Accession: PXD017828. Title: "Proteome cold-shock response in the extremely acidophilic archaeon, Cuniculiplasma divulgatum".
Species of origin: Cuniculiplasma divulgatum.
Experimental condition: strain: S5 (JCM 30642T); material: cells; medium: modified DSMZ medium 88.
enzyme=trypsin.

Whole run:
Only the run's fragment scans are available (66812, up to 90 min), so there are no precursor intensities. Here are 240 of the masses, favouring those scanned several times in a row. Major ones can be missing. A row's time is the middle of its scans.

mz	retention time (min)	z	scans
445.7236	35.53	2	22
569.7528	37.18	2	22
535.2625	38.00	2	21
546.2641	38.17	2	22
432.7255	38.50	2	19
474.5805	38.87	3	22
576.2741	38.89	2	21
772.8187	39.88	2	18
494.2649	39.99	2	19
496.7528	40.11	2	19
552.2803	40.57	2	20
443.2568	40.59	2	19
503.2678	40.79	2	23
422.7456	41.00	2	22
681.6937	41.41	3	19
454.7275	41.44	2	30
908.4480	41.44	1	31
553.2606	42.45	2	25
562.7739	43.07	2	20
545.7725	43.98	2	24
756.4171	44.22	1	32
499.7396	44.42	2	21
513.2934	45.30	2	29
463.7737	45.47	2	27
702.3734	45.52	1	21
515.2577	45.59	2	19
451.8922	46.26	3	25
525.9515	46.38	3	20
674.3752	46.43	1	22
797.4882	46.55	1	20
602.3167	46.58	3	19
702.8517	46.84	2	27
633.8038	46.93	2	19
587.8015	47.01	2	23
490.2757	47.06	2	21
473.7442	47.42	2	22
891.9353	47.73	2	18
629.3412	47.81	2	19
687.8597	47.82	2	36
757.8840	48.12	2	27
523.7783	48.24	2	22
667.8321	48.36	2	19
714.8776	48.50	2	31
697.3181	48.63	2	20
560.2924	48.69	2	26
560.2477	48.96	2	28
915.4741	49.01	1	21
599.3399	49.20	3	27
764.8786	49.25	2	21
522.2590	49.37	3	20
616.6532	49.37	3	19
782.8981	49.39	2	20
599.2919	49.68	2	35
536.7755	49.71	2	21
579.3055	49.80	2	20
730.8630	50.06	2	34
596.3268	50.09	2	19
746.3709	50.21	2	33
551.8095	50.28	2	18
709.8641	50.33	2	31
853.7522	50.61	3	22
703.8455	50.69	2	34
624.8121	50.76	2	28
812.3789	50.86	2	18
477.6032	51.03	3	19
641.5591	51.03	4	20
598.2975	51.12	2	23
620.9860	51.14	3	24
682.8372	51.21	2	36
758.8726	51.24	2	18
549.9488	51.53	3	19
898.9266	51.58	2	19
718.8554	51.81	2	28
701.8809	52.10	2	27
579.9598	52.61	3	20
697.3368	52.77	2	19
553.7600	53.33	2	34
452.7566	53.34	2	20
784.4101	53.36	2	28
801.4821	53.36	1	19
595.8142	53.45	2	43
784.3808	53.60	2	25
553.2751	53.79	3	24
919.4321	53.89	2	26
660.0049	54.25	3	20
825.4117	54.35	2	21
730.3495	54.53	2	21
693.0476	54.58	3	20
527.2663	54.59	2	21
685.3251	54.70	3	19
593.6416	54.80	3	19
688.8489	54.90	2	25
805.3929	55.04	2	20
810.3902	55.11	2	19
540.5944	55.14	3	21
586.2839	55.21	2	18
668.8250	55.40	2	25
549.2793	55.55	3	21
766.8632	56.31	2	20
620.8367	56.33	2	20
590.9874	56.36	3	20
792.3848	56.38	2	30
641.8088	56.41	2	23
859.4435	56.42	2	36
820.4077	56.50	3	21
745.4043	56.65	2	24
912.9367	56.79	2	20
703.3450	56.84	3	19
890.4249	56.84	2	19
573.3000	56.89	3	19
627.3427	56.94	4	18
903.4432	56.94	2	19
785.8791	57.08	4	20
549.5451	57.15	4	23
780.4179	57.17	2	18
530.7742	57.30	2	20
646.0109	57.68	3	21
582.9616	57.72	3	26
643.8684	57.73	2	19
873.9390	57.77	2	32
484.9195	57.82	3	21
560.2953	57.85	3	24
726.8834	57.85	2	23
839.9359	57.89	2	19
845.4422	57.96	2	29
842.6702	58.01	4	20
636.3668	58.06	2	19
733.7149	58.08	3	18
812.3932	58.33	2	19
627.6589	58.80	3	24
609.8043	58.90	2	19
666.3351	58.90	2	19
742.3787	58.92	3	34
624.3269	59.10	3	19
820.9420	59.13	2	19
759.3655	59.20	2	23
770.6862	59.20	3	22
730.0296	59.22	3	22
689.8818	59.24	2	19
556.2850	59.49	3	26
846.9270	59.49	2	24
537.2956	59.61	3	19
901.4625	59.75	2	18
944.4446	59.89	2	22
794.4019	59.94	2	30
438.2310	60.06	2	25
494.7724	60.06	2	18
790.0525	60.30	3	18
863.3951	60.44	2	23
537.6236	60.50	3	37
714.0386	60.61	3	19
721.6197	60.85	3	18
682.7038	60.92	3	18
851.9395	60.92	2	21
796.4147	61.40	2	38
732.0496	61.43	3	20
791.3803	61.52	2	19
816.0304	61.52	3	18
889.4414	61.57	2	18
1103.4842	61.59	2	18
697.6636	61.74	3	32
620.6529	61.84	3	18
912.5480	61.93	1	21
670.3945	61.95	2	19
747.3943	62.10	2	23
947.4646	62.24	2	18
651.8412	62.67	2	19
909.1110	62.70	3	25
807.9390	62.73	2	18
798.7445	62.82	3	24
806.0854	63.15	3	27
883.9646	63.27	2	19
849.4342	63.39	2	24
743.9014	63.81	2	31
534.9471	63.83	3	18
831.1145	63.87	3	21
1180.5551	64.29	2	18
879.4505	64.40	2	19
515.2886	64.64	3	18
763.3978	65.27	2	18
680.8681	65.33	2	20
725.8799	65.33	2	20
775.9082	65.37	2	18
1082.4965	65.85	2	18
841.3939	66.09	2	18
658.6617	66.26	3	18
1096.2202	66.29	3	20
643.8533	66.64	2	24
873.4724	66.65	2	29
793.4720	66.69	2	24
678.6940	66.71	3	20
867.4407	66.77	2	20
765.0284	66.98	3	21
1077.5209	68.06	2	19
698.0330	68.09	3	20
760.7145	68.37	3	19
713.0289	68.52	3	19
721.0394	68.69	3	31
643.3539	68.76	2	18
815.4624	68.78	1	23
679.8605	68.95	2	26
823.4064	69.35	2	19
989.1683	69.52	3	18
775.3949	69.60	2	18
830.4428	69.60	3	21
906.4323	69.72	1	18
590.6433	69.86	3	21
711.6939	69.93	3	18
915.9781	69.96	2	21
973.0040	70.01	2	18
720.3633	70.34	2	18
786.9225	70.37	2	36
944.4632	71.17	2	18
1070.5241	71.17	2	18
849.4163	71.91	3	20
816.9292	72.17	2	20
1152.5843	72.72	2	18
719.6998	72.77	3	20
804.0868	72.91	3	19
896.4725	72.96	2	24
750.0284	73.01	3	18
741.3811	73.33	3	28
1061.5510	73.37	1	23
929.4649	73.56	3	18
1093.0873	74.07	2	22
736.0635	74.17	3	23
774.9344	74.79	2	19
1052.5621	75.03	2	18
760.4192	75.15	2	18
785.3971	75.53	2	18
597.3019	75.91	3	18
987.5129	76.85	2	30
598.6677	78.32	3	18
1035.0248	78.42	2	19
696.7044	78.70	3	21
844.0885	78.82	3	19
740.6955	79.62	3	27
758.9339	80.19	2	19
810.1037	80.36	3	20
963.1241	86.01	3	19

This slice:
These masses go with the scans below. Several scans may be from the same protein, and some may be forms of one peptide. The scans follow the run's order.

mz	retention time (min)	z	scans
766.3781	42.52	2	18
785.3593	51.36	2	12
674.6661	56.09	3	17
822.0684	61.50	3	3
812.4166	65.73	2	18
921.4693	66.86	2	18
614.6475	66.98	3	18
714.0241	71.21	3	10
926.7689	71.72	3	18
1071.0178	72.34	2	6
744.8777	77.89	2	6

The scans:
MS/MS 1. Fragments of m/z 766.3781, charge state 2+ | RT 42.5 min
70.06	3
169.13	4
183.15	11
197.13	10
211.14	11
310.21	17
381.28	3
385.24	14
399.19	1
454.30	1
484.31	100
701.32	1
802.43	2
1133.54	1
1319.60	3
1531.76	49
What each peak is:
y(7) 802.43
y(10) +DES 1133.54
y(12) +GE 1319.60
y(13)-NH3^2 701.32
p 1531.76
Best hit: LVGEDESPETINTK
Certainty: low
From: Enolase superfamily enzyme (CSP5_1668, A0A1N5W7A8), if the peptide is right

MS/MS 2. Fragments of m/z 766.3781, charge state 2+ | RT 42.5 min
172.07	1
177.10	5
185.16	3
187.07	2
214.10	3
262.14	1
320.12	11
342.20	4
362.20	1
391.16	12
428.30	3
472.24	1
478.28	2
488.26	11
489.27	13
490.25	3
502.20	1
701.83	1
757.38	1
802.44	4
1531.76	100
What each peak is:
y(3) +NTK 362.20
y(7) 802.44
a(2) 185.16
p-H2O^2 757.38
p 1531.76
Best hit: LVGEDESPETINTK
Certainty: low
From: Enolase superfamily enzyme (CSP5_1668, A0A1N5W7A8), if the peptide is right

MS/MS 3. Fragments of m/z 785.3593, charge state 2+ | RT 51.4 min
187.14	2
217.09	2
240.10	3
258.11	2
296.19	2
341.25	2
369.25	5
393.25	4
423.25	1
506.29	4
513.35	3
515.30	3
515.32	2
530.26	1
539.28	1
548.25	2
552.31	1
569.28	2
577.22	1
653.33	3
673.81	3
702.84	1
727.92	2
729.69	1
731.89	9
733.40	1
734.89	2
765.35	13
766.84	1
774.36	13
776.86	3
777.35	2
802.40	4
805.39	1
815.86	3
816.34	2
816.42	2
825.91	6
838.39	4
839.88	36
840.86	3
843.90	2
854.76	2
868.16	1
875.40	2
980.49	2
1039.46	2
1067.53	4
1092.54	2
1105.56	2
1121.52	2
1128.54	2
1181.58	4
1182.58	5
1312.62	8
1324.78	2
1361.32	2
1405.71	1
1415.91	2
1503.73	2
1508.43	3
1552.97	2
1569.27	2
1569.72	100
What each peak is:
y(3) +YIK 423.25
y(4) +E 552.31
y(8) 980.49
y(9) +S 1067.53
y(10) +N 1181.58
y(11) +M 1312.62
b(2) +EQ 258.11
b(2)-H2O 240.10
p-NH3^2 776.86
p 1569.72
y(10) isotope 1182.58
Best hit: EQMNSDLEAEYIK
Certainty: high
From: Nucleoside-diphosphate-sugar epimerase (CPM_1013, A0A1N5UJQ0)

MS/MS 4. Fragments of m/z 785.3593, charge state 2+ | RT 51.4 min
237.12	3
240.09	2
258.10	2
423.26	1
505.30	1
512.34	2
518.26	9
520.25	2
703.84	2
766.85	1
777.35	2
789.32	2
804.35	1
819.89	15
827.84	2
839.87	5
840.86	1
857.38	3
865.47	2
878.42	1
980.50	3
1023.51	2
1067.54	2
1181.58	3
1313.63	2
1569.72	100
Same precursor as scan 3 and at about the same time. The peaks in common include that scan's b(2), y(3), y(8), y(9) and y(10).
What each peak is:
y(3) +YIK 423.26
y(7) 865.47
y(8) +D 980.50
y(9) +S 1067.54
y(10) +N 1181.58
b(2) +EQ 258.10
b(2)-H2O 240.09
p 1569.72
Best hit: EQMNSDLEAEYIK
Certainty: high
From: Nucleoside-diphosphate-sugar epimerase (CPM_1013, A0A1N5UJQ0)

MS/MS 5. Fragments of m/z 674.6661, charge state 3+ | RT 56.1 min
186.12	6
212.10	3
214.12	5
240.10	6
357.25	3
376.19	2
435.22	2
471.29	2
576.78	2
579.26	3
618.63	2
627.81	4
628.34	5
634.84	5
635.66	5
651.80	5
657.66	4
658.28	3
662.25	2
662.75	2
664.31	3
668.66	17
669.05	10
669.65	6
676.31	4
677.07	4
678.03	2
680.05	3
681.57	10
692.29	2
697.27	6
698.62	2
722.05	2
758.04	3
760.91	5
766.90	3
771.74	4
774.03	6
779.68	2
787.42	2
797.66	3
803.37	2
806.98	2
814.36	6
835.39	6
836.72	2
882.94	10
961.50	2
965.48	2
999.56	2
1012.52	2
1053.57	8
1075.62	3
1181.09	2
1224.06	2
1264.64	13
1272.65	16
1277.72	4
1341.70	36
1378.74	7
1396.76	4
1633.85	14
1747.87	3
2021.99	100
What each peak is:
y(3) +PLK 357.25
y(4) +N 471.29
y(9) 1075.62
y(14) 1633.85
y(15)^2 +M 882.94
y(15)-NH3 1747.87
b(2)-H2O 240.10
p-H2O^3 668.66
p 2021.99
Best hit: EQMNSDLEAEYIKNPLK
Certainty: high
From: Nucleoside-diphosphate-sugar epimerase (CPM_1013, A0A1N5UJQ0)

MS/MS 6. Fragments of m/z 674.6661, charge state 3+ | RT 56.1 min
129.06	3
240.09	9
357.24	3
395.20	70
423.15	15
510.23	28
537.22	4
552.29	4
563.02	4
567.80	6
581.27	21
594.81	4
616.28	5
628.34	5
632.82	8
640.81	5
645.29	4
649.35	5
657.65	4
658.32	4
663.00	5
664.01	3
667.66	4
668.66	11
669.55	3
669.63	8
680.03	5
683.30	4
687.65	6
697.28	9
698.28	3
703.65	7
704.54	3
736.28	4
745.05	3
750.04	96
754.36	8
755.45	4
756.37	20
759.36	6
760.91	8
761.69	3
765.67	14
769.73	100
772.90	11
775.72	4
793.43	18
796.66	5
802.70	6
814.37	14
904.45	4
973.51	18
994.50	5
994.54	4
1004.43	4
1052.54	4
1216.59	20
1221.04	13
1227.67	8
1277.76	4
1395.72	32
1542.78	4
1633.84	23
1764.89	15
What each peak is:
y(3) +PLK 357.24
y(14) 1633.84
y(15) +M 1764.89
b(2)-H2O 240.09
p-H2O^3 668.66
Best hit: EQMNSDLEAEYIKNPLK
Certainty: low
From: Nucleoside-diphosphate-sugar epimerase (CPM_1013, A0A1N5UJQ0), if the peptide is right

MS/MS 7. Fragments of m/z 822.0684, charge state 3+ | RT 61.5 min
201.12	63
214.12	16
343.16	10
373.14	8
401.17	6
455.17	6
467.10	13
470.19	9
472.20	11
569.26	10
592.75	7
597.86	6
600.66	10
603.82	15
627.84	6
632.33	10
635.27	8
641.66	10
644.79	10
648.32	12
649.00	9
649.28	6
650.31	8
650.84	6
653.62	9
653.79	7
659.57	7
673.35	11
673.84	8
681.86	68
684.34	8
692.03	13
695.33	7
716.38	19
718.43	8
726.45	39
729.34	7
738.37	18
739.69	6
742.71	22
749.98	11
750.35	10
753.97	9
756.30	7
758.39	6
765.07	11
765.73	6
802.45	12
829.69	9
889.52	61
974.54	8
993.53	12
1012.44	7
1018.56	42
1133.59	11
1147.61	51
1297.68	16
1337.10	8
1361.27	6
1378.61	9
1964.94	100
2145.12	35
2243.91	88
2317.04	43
What each peak is: -
Best hit: unidentified

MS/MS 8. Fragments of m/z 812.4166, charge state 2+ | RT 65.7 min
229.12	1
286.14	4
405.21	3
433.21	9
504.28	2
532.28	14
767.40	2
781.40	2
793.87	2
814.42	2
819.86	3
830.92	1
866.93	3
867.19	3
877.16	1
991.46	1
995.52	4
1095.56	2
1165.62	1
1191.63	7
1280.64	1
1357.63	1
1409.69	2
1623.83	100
What each peak is:
y(9) 995.52
y(11) +VP 1191.63
b(2) +DL 229.12
b(3) +G 286.14
b(4) +F 433.21
b(5) +V 532.28
a(4) 405.21
a(5) 504.28
p 1623.83
Best hit: DLGFVPEYDITAGVK
Certainty: high
From: Nucleoside-diphosphate-sugar epimerase (CPM_1013, A0A1N5UJQ0)

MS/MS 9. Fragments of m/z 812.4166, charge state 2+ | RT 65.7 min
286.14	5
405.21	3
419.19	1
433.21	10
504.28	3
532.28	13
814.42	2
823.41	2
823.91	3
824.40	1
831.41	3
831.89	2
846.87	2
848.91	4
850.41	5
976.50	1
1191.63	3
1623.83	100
Same precursor as scan 8 and at about the same time. Recurring here: scan 8's b(3), b(4), b(5) and y(11).
What each peak is:
y(11) 1191.63
b(3) +DLG 286.14
b(4) +F 433.21
b(5) +V 532.28
a(4) 405.21
a(5) 504.28
p 1623.83
Best hit: DLGFVPEYDITAGVK
Certainty: low
From: Nucleoside-diphosphate-sugar epimerase (CPM_1013, A0A1N5UJQ0), if the peptide is right

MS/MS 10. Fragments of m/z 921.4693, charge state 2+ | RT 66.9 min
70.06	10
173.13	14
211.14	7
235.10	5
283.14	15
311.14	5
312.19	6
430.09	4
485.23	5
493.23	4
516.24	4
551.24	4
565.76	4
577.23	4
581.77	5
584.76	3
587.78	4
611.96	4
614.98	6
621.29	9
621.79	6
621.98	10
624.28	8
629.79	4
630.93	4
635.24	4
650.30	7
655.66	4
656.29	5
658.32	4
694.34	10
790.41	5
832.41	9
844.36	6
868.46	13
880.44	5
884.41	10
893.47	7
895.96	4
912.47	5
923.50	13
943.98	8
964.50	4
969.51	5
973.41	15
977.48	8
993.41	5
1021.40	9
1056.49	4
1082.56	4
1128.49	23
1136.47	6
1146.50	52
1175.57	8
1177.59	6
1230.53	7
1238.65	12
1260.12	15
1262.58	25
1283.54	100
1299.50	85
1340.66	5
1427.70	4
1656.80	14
What each peak is:
y(6) 650.30
y(9) +DLV 977.48
y(11) +TV 1177.59
y(12) +Y 1340.66
y(13) +S 1427.70
a(2) 173.13
p-H2O^2 912.47
Best hit: SILTSYTVDLVDSETAK
Certainty: high
From: Enolase superfamily enzyme (CSP5_1668, A0A1N5W7A8)

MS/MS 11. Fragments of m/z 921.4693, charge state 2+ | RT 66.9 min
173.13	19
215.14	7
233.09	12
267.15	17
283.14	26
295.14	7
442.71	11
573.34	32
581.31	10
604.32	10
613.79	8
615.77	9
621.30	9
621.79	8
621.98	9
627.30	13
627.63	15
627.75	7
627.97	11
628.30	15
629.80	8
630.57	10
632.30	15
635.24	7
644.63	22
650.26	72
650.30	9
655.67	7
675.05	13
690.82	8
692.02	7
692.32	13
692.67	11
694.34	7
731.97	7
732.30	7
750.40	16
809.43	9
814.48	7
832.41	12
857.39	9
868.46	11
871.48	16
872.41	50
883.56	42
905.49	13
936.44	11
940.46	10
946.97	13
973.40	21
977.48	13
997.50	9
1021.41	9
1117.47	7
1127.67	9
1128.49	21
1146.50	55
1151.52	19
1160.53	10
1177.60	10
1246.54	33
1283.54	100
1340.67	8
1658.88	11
The same precursor as scan 10 and at about the same time. The peaks in common include that scan's y(6), y(9), y(11) and y(12).
What each peak is:
y(6) 650.30
y(9) +DLV 977.48
y(11) +TV 1177.60
y(12) +Y 1340.67
y(6)-H2O 632.30
a(2) 173.13
Best hit: SILTSYTVDLVDSETAK
Certainty: high
From: Enolase superfamily enzyme (CSP5_1668, A0A1N5W7A8)

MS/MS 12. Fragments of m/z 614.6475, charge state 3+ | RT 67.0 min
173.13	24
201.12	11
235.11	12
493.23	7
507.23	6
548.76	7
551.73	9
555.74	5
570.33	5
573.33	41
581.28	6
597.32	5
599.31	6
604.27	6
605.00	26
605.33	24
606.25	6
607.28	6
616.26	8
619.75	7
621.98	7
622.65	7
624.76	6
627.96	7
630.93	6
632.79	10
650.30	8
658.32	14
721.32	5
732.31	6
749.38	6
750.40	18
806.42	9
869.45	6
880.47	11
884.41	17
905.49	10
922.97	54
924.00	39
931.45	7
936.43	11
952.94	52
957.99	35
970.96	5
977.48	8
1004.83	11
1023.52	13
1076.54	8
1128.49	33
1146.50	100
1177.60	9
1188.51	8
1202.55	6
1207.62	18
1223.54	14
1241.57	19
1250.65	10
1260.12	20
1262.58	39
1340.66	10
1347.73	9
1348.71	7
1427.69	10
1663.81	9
Same neutral mass as scan 10, at another charge and at about the same time. Recurring here: scan 10's y(6), y(9), y(11), y(12) and y(13).
What each peak is:
y(6) 650.30
y(7) +V 749.38
y(9) +DL 977.48
y(10) +V 1076.54
y(11) +T 1177.60
y(12) +Y 1340.66
y(13) +S 1427.69
b(2) +SI 201.12
y(16)-NH3^2 869.45
a(2) 173.13
Best hit: SILTSYTVDLVDSETAK
Certainty: high
From: Enolase superfamily enzyme (CSP5_1668, A0A1N5W7A8)

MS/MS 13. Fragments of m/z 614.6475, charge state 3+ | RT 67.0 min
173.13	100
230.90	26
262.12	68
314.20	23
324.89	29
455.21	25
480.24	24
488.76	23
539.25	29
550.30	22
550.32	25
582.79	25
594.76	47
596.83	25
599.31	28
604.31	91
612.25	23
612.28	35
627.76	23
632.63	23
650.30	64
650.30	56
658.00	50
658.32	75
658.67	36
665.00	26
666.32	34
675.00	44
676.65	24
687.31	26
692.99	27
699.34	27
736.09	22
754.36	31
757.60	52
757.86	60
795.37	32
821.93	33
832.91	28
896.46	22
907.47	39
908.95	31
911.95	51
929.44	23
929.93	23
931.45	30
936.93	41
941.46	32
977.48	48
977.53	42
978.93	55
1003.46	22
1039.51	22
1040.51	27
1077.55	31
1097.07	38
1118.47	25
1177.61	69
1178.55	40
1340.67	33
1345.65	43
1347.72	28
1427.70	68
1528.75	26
The same precursor as scan 12 and at about the same time. Shared peaks include that scan's y(6), y(9), y(11), y(12) and y(13).
What each peak is:
y(6) 650.30
y(9) +DLV 977.48
y(11) +TV 1177.61
y(12) +Y 1340.67
y(13) +S 1427.70
y(14) +T 1528.75
y(9)-H2O^2 480.24
Best hit: SILTSYTVDLVDSETAK
Certainty: high
From: Enolase superfamily enzyme (CSP5_1668, A0A1N5W7A8)

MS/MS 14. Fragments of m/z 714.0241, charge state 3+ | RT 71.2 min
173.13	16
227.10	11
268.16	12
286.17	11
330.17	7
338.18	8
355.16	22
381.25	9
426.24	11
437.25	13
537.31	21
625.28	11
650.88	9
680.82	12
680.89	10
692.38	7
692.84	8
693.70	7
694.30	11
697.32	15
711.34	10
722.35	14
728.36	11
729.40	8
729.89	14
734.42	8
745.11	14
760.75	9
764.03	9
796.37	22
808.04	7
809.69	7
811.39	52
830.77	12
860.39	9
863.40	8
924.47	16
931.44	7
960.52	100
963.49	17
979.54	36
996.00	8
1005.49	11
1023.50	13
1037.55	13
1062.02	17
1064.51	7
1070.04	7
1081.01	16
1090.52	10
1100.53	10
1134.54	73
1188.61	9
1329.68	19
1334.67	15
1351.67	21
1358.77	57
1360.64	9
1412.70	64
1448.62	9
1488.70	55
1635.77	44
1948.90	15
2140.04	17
What each peak is:
y(5) 625.28
y(7) +SV 811.39
y(8) +I 924.47
y(9) +L 1037.55
y(12) +PDY 1412.70
b(3) +TLD 330.17
b(7) 728.36
b(12) 1329.68
b(7)-NH3 711.34
p 2140.04
Best hit: TLDINGNPDYLISVTDFDK
Certainty: high
From: Nucleoside-diphosphate-sugar epimerase (CPM_1013, A0A1N5UJQ0)

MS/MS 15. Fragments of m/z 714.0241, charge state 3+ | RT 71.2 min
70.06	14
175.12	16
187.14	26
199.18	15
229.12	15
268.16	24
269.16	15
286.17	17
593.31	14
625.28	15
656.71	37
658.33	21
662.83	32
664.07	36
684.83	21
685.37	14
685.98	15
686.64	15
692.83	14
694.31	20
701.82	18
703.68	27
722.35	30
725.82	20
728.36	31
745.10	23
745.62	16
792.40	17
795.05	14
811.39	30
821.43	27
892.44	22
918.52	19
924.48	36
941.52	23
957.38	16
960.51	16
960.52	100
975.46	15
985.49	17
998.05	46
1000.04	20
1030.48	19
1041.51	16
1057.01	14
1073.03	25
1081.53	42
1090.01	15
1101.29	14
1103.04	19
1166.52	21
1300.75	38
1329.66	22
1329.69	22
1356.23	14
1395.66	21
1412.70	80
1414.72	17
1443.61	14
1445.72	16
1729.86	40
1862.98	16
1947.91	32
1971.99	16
The same precursor as scan 14 and at about the same time. The peaks in common include scan 14's b(7), b(12), y(5), y(7), y(8) and y(12).
What each peak is:
y(5) 625.28
y(7) +SV 811.39
y(8) +I 924.48
y(11)^2 +DYL 658.33
y(12) +P 1412.70
y(14)^2 +GN 792.40
b(7) 728.36
b(12) 1329.66
y(12)-NH3 1395.66
a(2) 187.14
Best hit: TLDINGNPDYLISVTDFDK
Certainty: high
From: Nucleoside-diphosphate-sugar epimerase (CPM_1013, A0A1N5UJQ0)

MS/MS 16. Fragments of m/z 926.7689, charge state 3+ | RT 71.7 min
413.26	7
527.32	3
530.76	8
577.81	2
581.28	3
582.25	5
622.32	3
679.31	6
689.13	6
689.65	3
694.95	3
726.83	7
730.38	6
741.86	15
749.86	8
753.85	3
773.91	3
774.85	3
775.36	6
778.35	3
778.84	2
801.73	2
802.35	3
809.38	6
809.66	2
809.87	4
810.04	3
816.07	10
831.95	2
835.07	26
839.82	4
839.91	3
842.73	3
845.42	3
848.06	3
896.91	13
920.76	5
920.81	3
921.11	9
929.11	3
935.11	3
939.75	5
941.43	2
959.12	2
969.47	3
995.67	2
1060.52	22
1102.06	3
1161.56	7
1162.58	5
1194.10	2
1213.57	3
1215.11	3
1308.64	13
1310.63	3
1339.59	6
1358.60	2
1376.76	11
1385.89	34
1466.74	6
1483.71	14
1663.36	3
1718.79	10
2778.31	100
What each peak is:
y(9) 1060.52
y(9)^2 530.76
y(10) +T 1161.56
y(10)^2 581.28
y(11) +F 1308.64
b(5) 582.25
b(6) +P 679.31
b(8) +VY 941.43
b(14)^2 809.38
b(15) +T 1718.79
b(12)-H2O 1339.59
b(13)-H2O^2 726.83
p-H2O^3 920.76
p 2778.31
Best hit: DHSEIPVYADETIFTPQDVSEVMR
Certainty: high
From: Enolase superfamily enzyme (CSP5_1668, A0A1N5W7A8)

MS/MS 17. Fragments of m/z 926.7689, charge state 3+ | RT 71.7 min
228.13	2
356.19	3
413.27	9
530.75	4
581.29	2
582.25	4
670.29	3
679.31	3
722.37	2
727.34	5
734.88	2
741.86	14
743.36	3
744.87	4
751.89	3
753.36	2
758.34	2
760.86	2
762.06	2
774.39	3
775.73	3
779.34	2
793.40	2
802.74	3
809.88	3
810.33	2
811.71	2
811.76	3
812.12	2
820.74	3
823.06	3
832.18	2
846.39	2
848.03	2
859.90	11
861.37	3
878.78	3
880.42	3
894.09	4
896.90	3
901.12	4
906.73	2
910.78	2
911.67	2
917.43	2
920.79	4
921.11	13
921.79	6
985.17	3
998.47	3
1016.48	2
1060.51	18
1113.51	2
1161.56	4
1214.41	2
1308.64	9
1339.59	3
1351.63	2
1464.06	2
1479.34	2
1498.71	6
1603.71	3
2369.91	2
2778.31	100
Same precursor as scan 16 and at about the same time. Recurring here: that scan's b(5), b(6), y(9), y(10), y(10)^2 and y(11).
What each peak is:
y(9) 1060.51
y(10) +T 1161.56
y(10)^2 581.29
y(11) +F 1308.64
b(5) 582.25
b(6) +P 679.31
b(15)^2 859.90
b(12)-H2O 1339.59
b(12)-H2O^2 670.29
p 2778.31
Best hit: DHSEIPVYADETIFTPQDVSEVMR
Certainty: low
From: Enolase superfamily enzyme (CSP5_1668, A0A1N5W7A8), if the peptide is right

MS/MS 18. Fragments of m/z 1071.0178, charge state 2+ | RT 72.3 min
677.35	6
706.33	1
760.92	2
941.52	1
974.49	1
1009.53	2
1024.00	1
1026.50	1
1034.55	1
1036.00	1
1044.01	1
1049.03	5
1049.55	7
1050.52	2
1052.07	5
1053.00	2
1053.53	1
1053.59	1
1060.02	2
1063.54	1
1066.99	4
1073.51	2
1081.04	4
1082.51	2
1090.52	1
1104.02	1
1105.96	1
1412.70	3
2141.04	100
What each peak is:
y(12) 1412.70
y(6)-H2O 706.33
p 2141.04
Best hit: TLDIN[Deamidated]GNPDYLISVTDFDK
Certainty: low
From: Nucleoside-diphosphate-sugar epimerase (CPM_1013, A0A1N5UJQ0), if the peptide is right

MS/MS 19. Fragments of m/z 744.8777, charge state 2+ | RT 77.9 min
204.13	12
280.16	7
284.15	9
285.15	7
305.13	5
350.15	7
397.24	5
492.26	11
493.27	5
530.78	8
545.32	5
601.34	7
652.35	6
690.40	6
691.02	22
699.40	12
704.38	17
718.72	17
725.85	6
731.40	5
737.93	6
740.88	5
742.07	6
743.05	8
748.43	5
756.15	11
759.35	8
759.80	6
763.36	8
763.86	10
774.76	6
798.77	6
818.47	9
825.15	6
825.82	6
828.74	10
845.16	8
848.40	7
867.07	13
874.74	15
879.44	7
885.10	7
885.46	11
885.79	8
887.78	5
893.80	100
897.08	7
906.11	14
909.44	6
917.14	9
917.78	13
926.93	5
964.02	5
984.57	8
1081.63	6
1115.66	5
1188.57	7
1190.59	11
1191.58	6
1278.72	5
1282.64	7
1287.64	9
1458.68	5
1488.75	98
What each peak is:
y(2) +GK 204.13
y(5) +DII 545.32
y(6) +W 731.40
y(10) 1190.59
y(11)^2 +I 652.35
Best hit: NAIDC[Carbamidomethyl]ALWDIIGK
Certainty: high
From: Enolase superfamily enzyme (CSP5_1668, A0A1N5W7A8)

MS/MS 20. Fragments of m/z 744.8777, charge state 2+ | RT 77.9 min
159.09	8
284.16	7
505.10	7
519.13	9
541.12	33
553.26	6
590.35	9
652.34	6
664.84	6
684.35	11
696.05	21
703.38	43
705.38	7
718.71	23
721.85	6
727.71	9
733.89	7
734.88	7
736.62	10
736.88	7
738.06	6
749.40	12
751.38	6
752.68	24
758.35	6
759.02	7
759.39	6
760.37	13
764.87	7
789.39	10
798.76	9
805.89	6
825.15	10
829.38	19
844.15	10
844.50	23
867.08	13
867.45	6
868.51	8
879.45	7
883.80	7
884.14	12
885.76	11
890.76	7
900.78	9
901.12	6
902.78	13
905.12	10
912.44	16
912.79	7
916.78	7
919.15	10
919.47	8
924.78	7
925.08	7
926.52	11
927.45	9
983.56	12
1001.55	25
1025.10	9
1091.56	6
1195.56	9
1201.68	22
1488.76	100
What each peak is:
y(7) 844.50
y(11)^2 652.34
b(7) 758.35
p 1488.76
Best hit: NAIDC[Carbamidomethyl]ALWDIIGK
Certainty: high
From: Enolase superfamily enzyme (CSP5_1668, A0A1N5W7A8)

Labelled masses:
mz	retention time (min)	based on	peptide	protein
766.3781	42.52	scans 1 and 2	LVGEDESPETINTK (uncertain)	Enolase superfamily enzyme (A0A1N5W7A8), if the peptide is right
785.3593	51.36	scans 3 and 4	EQMNSDLEAEYIK	Nucleoside-diphosphate-sugar epimerase (A0A1N5UJQ0)
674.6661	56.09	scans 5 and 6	EQMNSDLEAEYIKNPLK	Nucleoside-diphosphate-sugar epimerase (A0A1N5UJQ0)
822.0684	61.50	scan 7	unknown	-
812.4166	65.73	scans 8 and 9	DLGFVPEYDITAGVK	Nucleoside-diphosphate-sugar epimerase (A0A1N5UJQ0)
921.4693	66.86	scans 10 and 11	SILTSYTVDLVDSETAK	Enolase superfamily enzyme (A0A1N5W7A8)
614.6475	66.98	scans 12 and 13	SILTSYTVDLVDSETAK	Enolase superfamily enzyme (A0A1N5W7A8)
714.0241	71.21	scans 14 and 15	TLDINGNPDYLISVTDFDK	Nucleoside-diphosphate-sugar epimerase (A0A1N5UJQ0)
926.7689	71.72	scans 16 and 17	DHSEIPVYADETIFTPQDVSEVMR	Enolase superfamily enzyme (A0A1N5W7A8)
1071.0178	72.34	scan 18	TLDIN[Deamidated]GNPDYLISVTDFDK (only a guess)	Nucleoside-diphosphate-sugar epimerase (A0A1N5UJQ0), if the peptide is right
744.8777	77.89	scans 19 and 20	NAIDC[Carbamidomethyl]ALWDIIGK	Enolase superfamily enzyme (A0A1N5W7A8)

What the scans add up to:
- Scans 3, 4, 5, 8, 14 and 15: 4 peptides of Nucleoside-diphosphate-sugar epimerase (CPM_1013, A0A1N5UJQ0). These scans cover residues 31-49, 243-259 and 275-289 of its 299 residues. Scans 6, 9 and 18 may belong here too.
- Scans 10, 11, 12, 13, 16, 19 and 20: 3 peptides of Enolase superfamily enzyme (CSP5_1668, A0A1N5W7A8). These scans cover residues 98-110, 126-142 and 229-252 of its 357 residues. Scans 1, 2 and 17 may belong here too.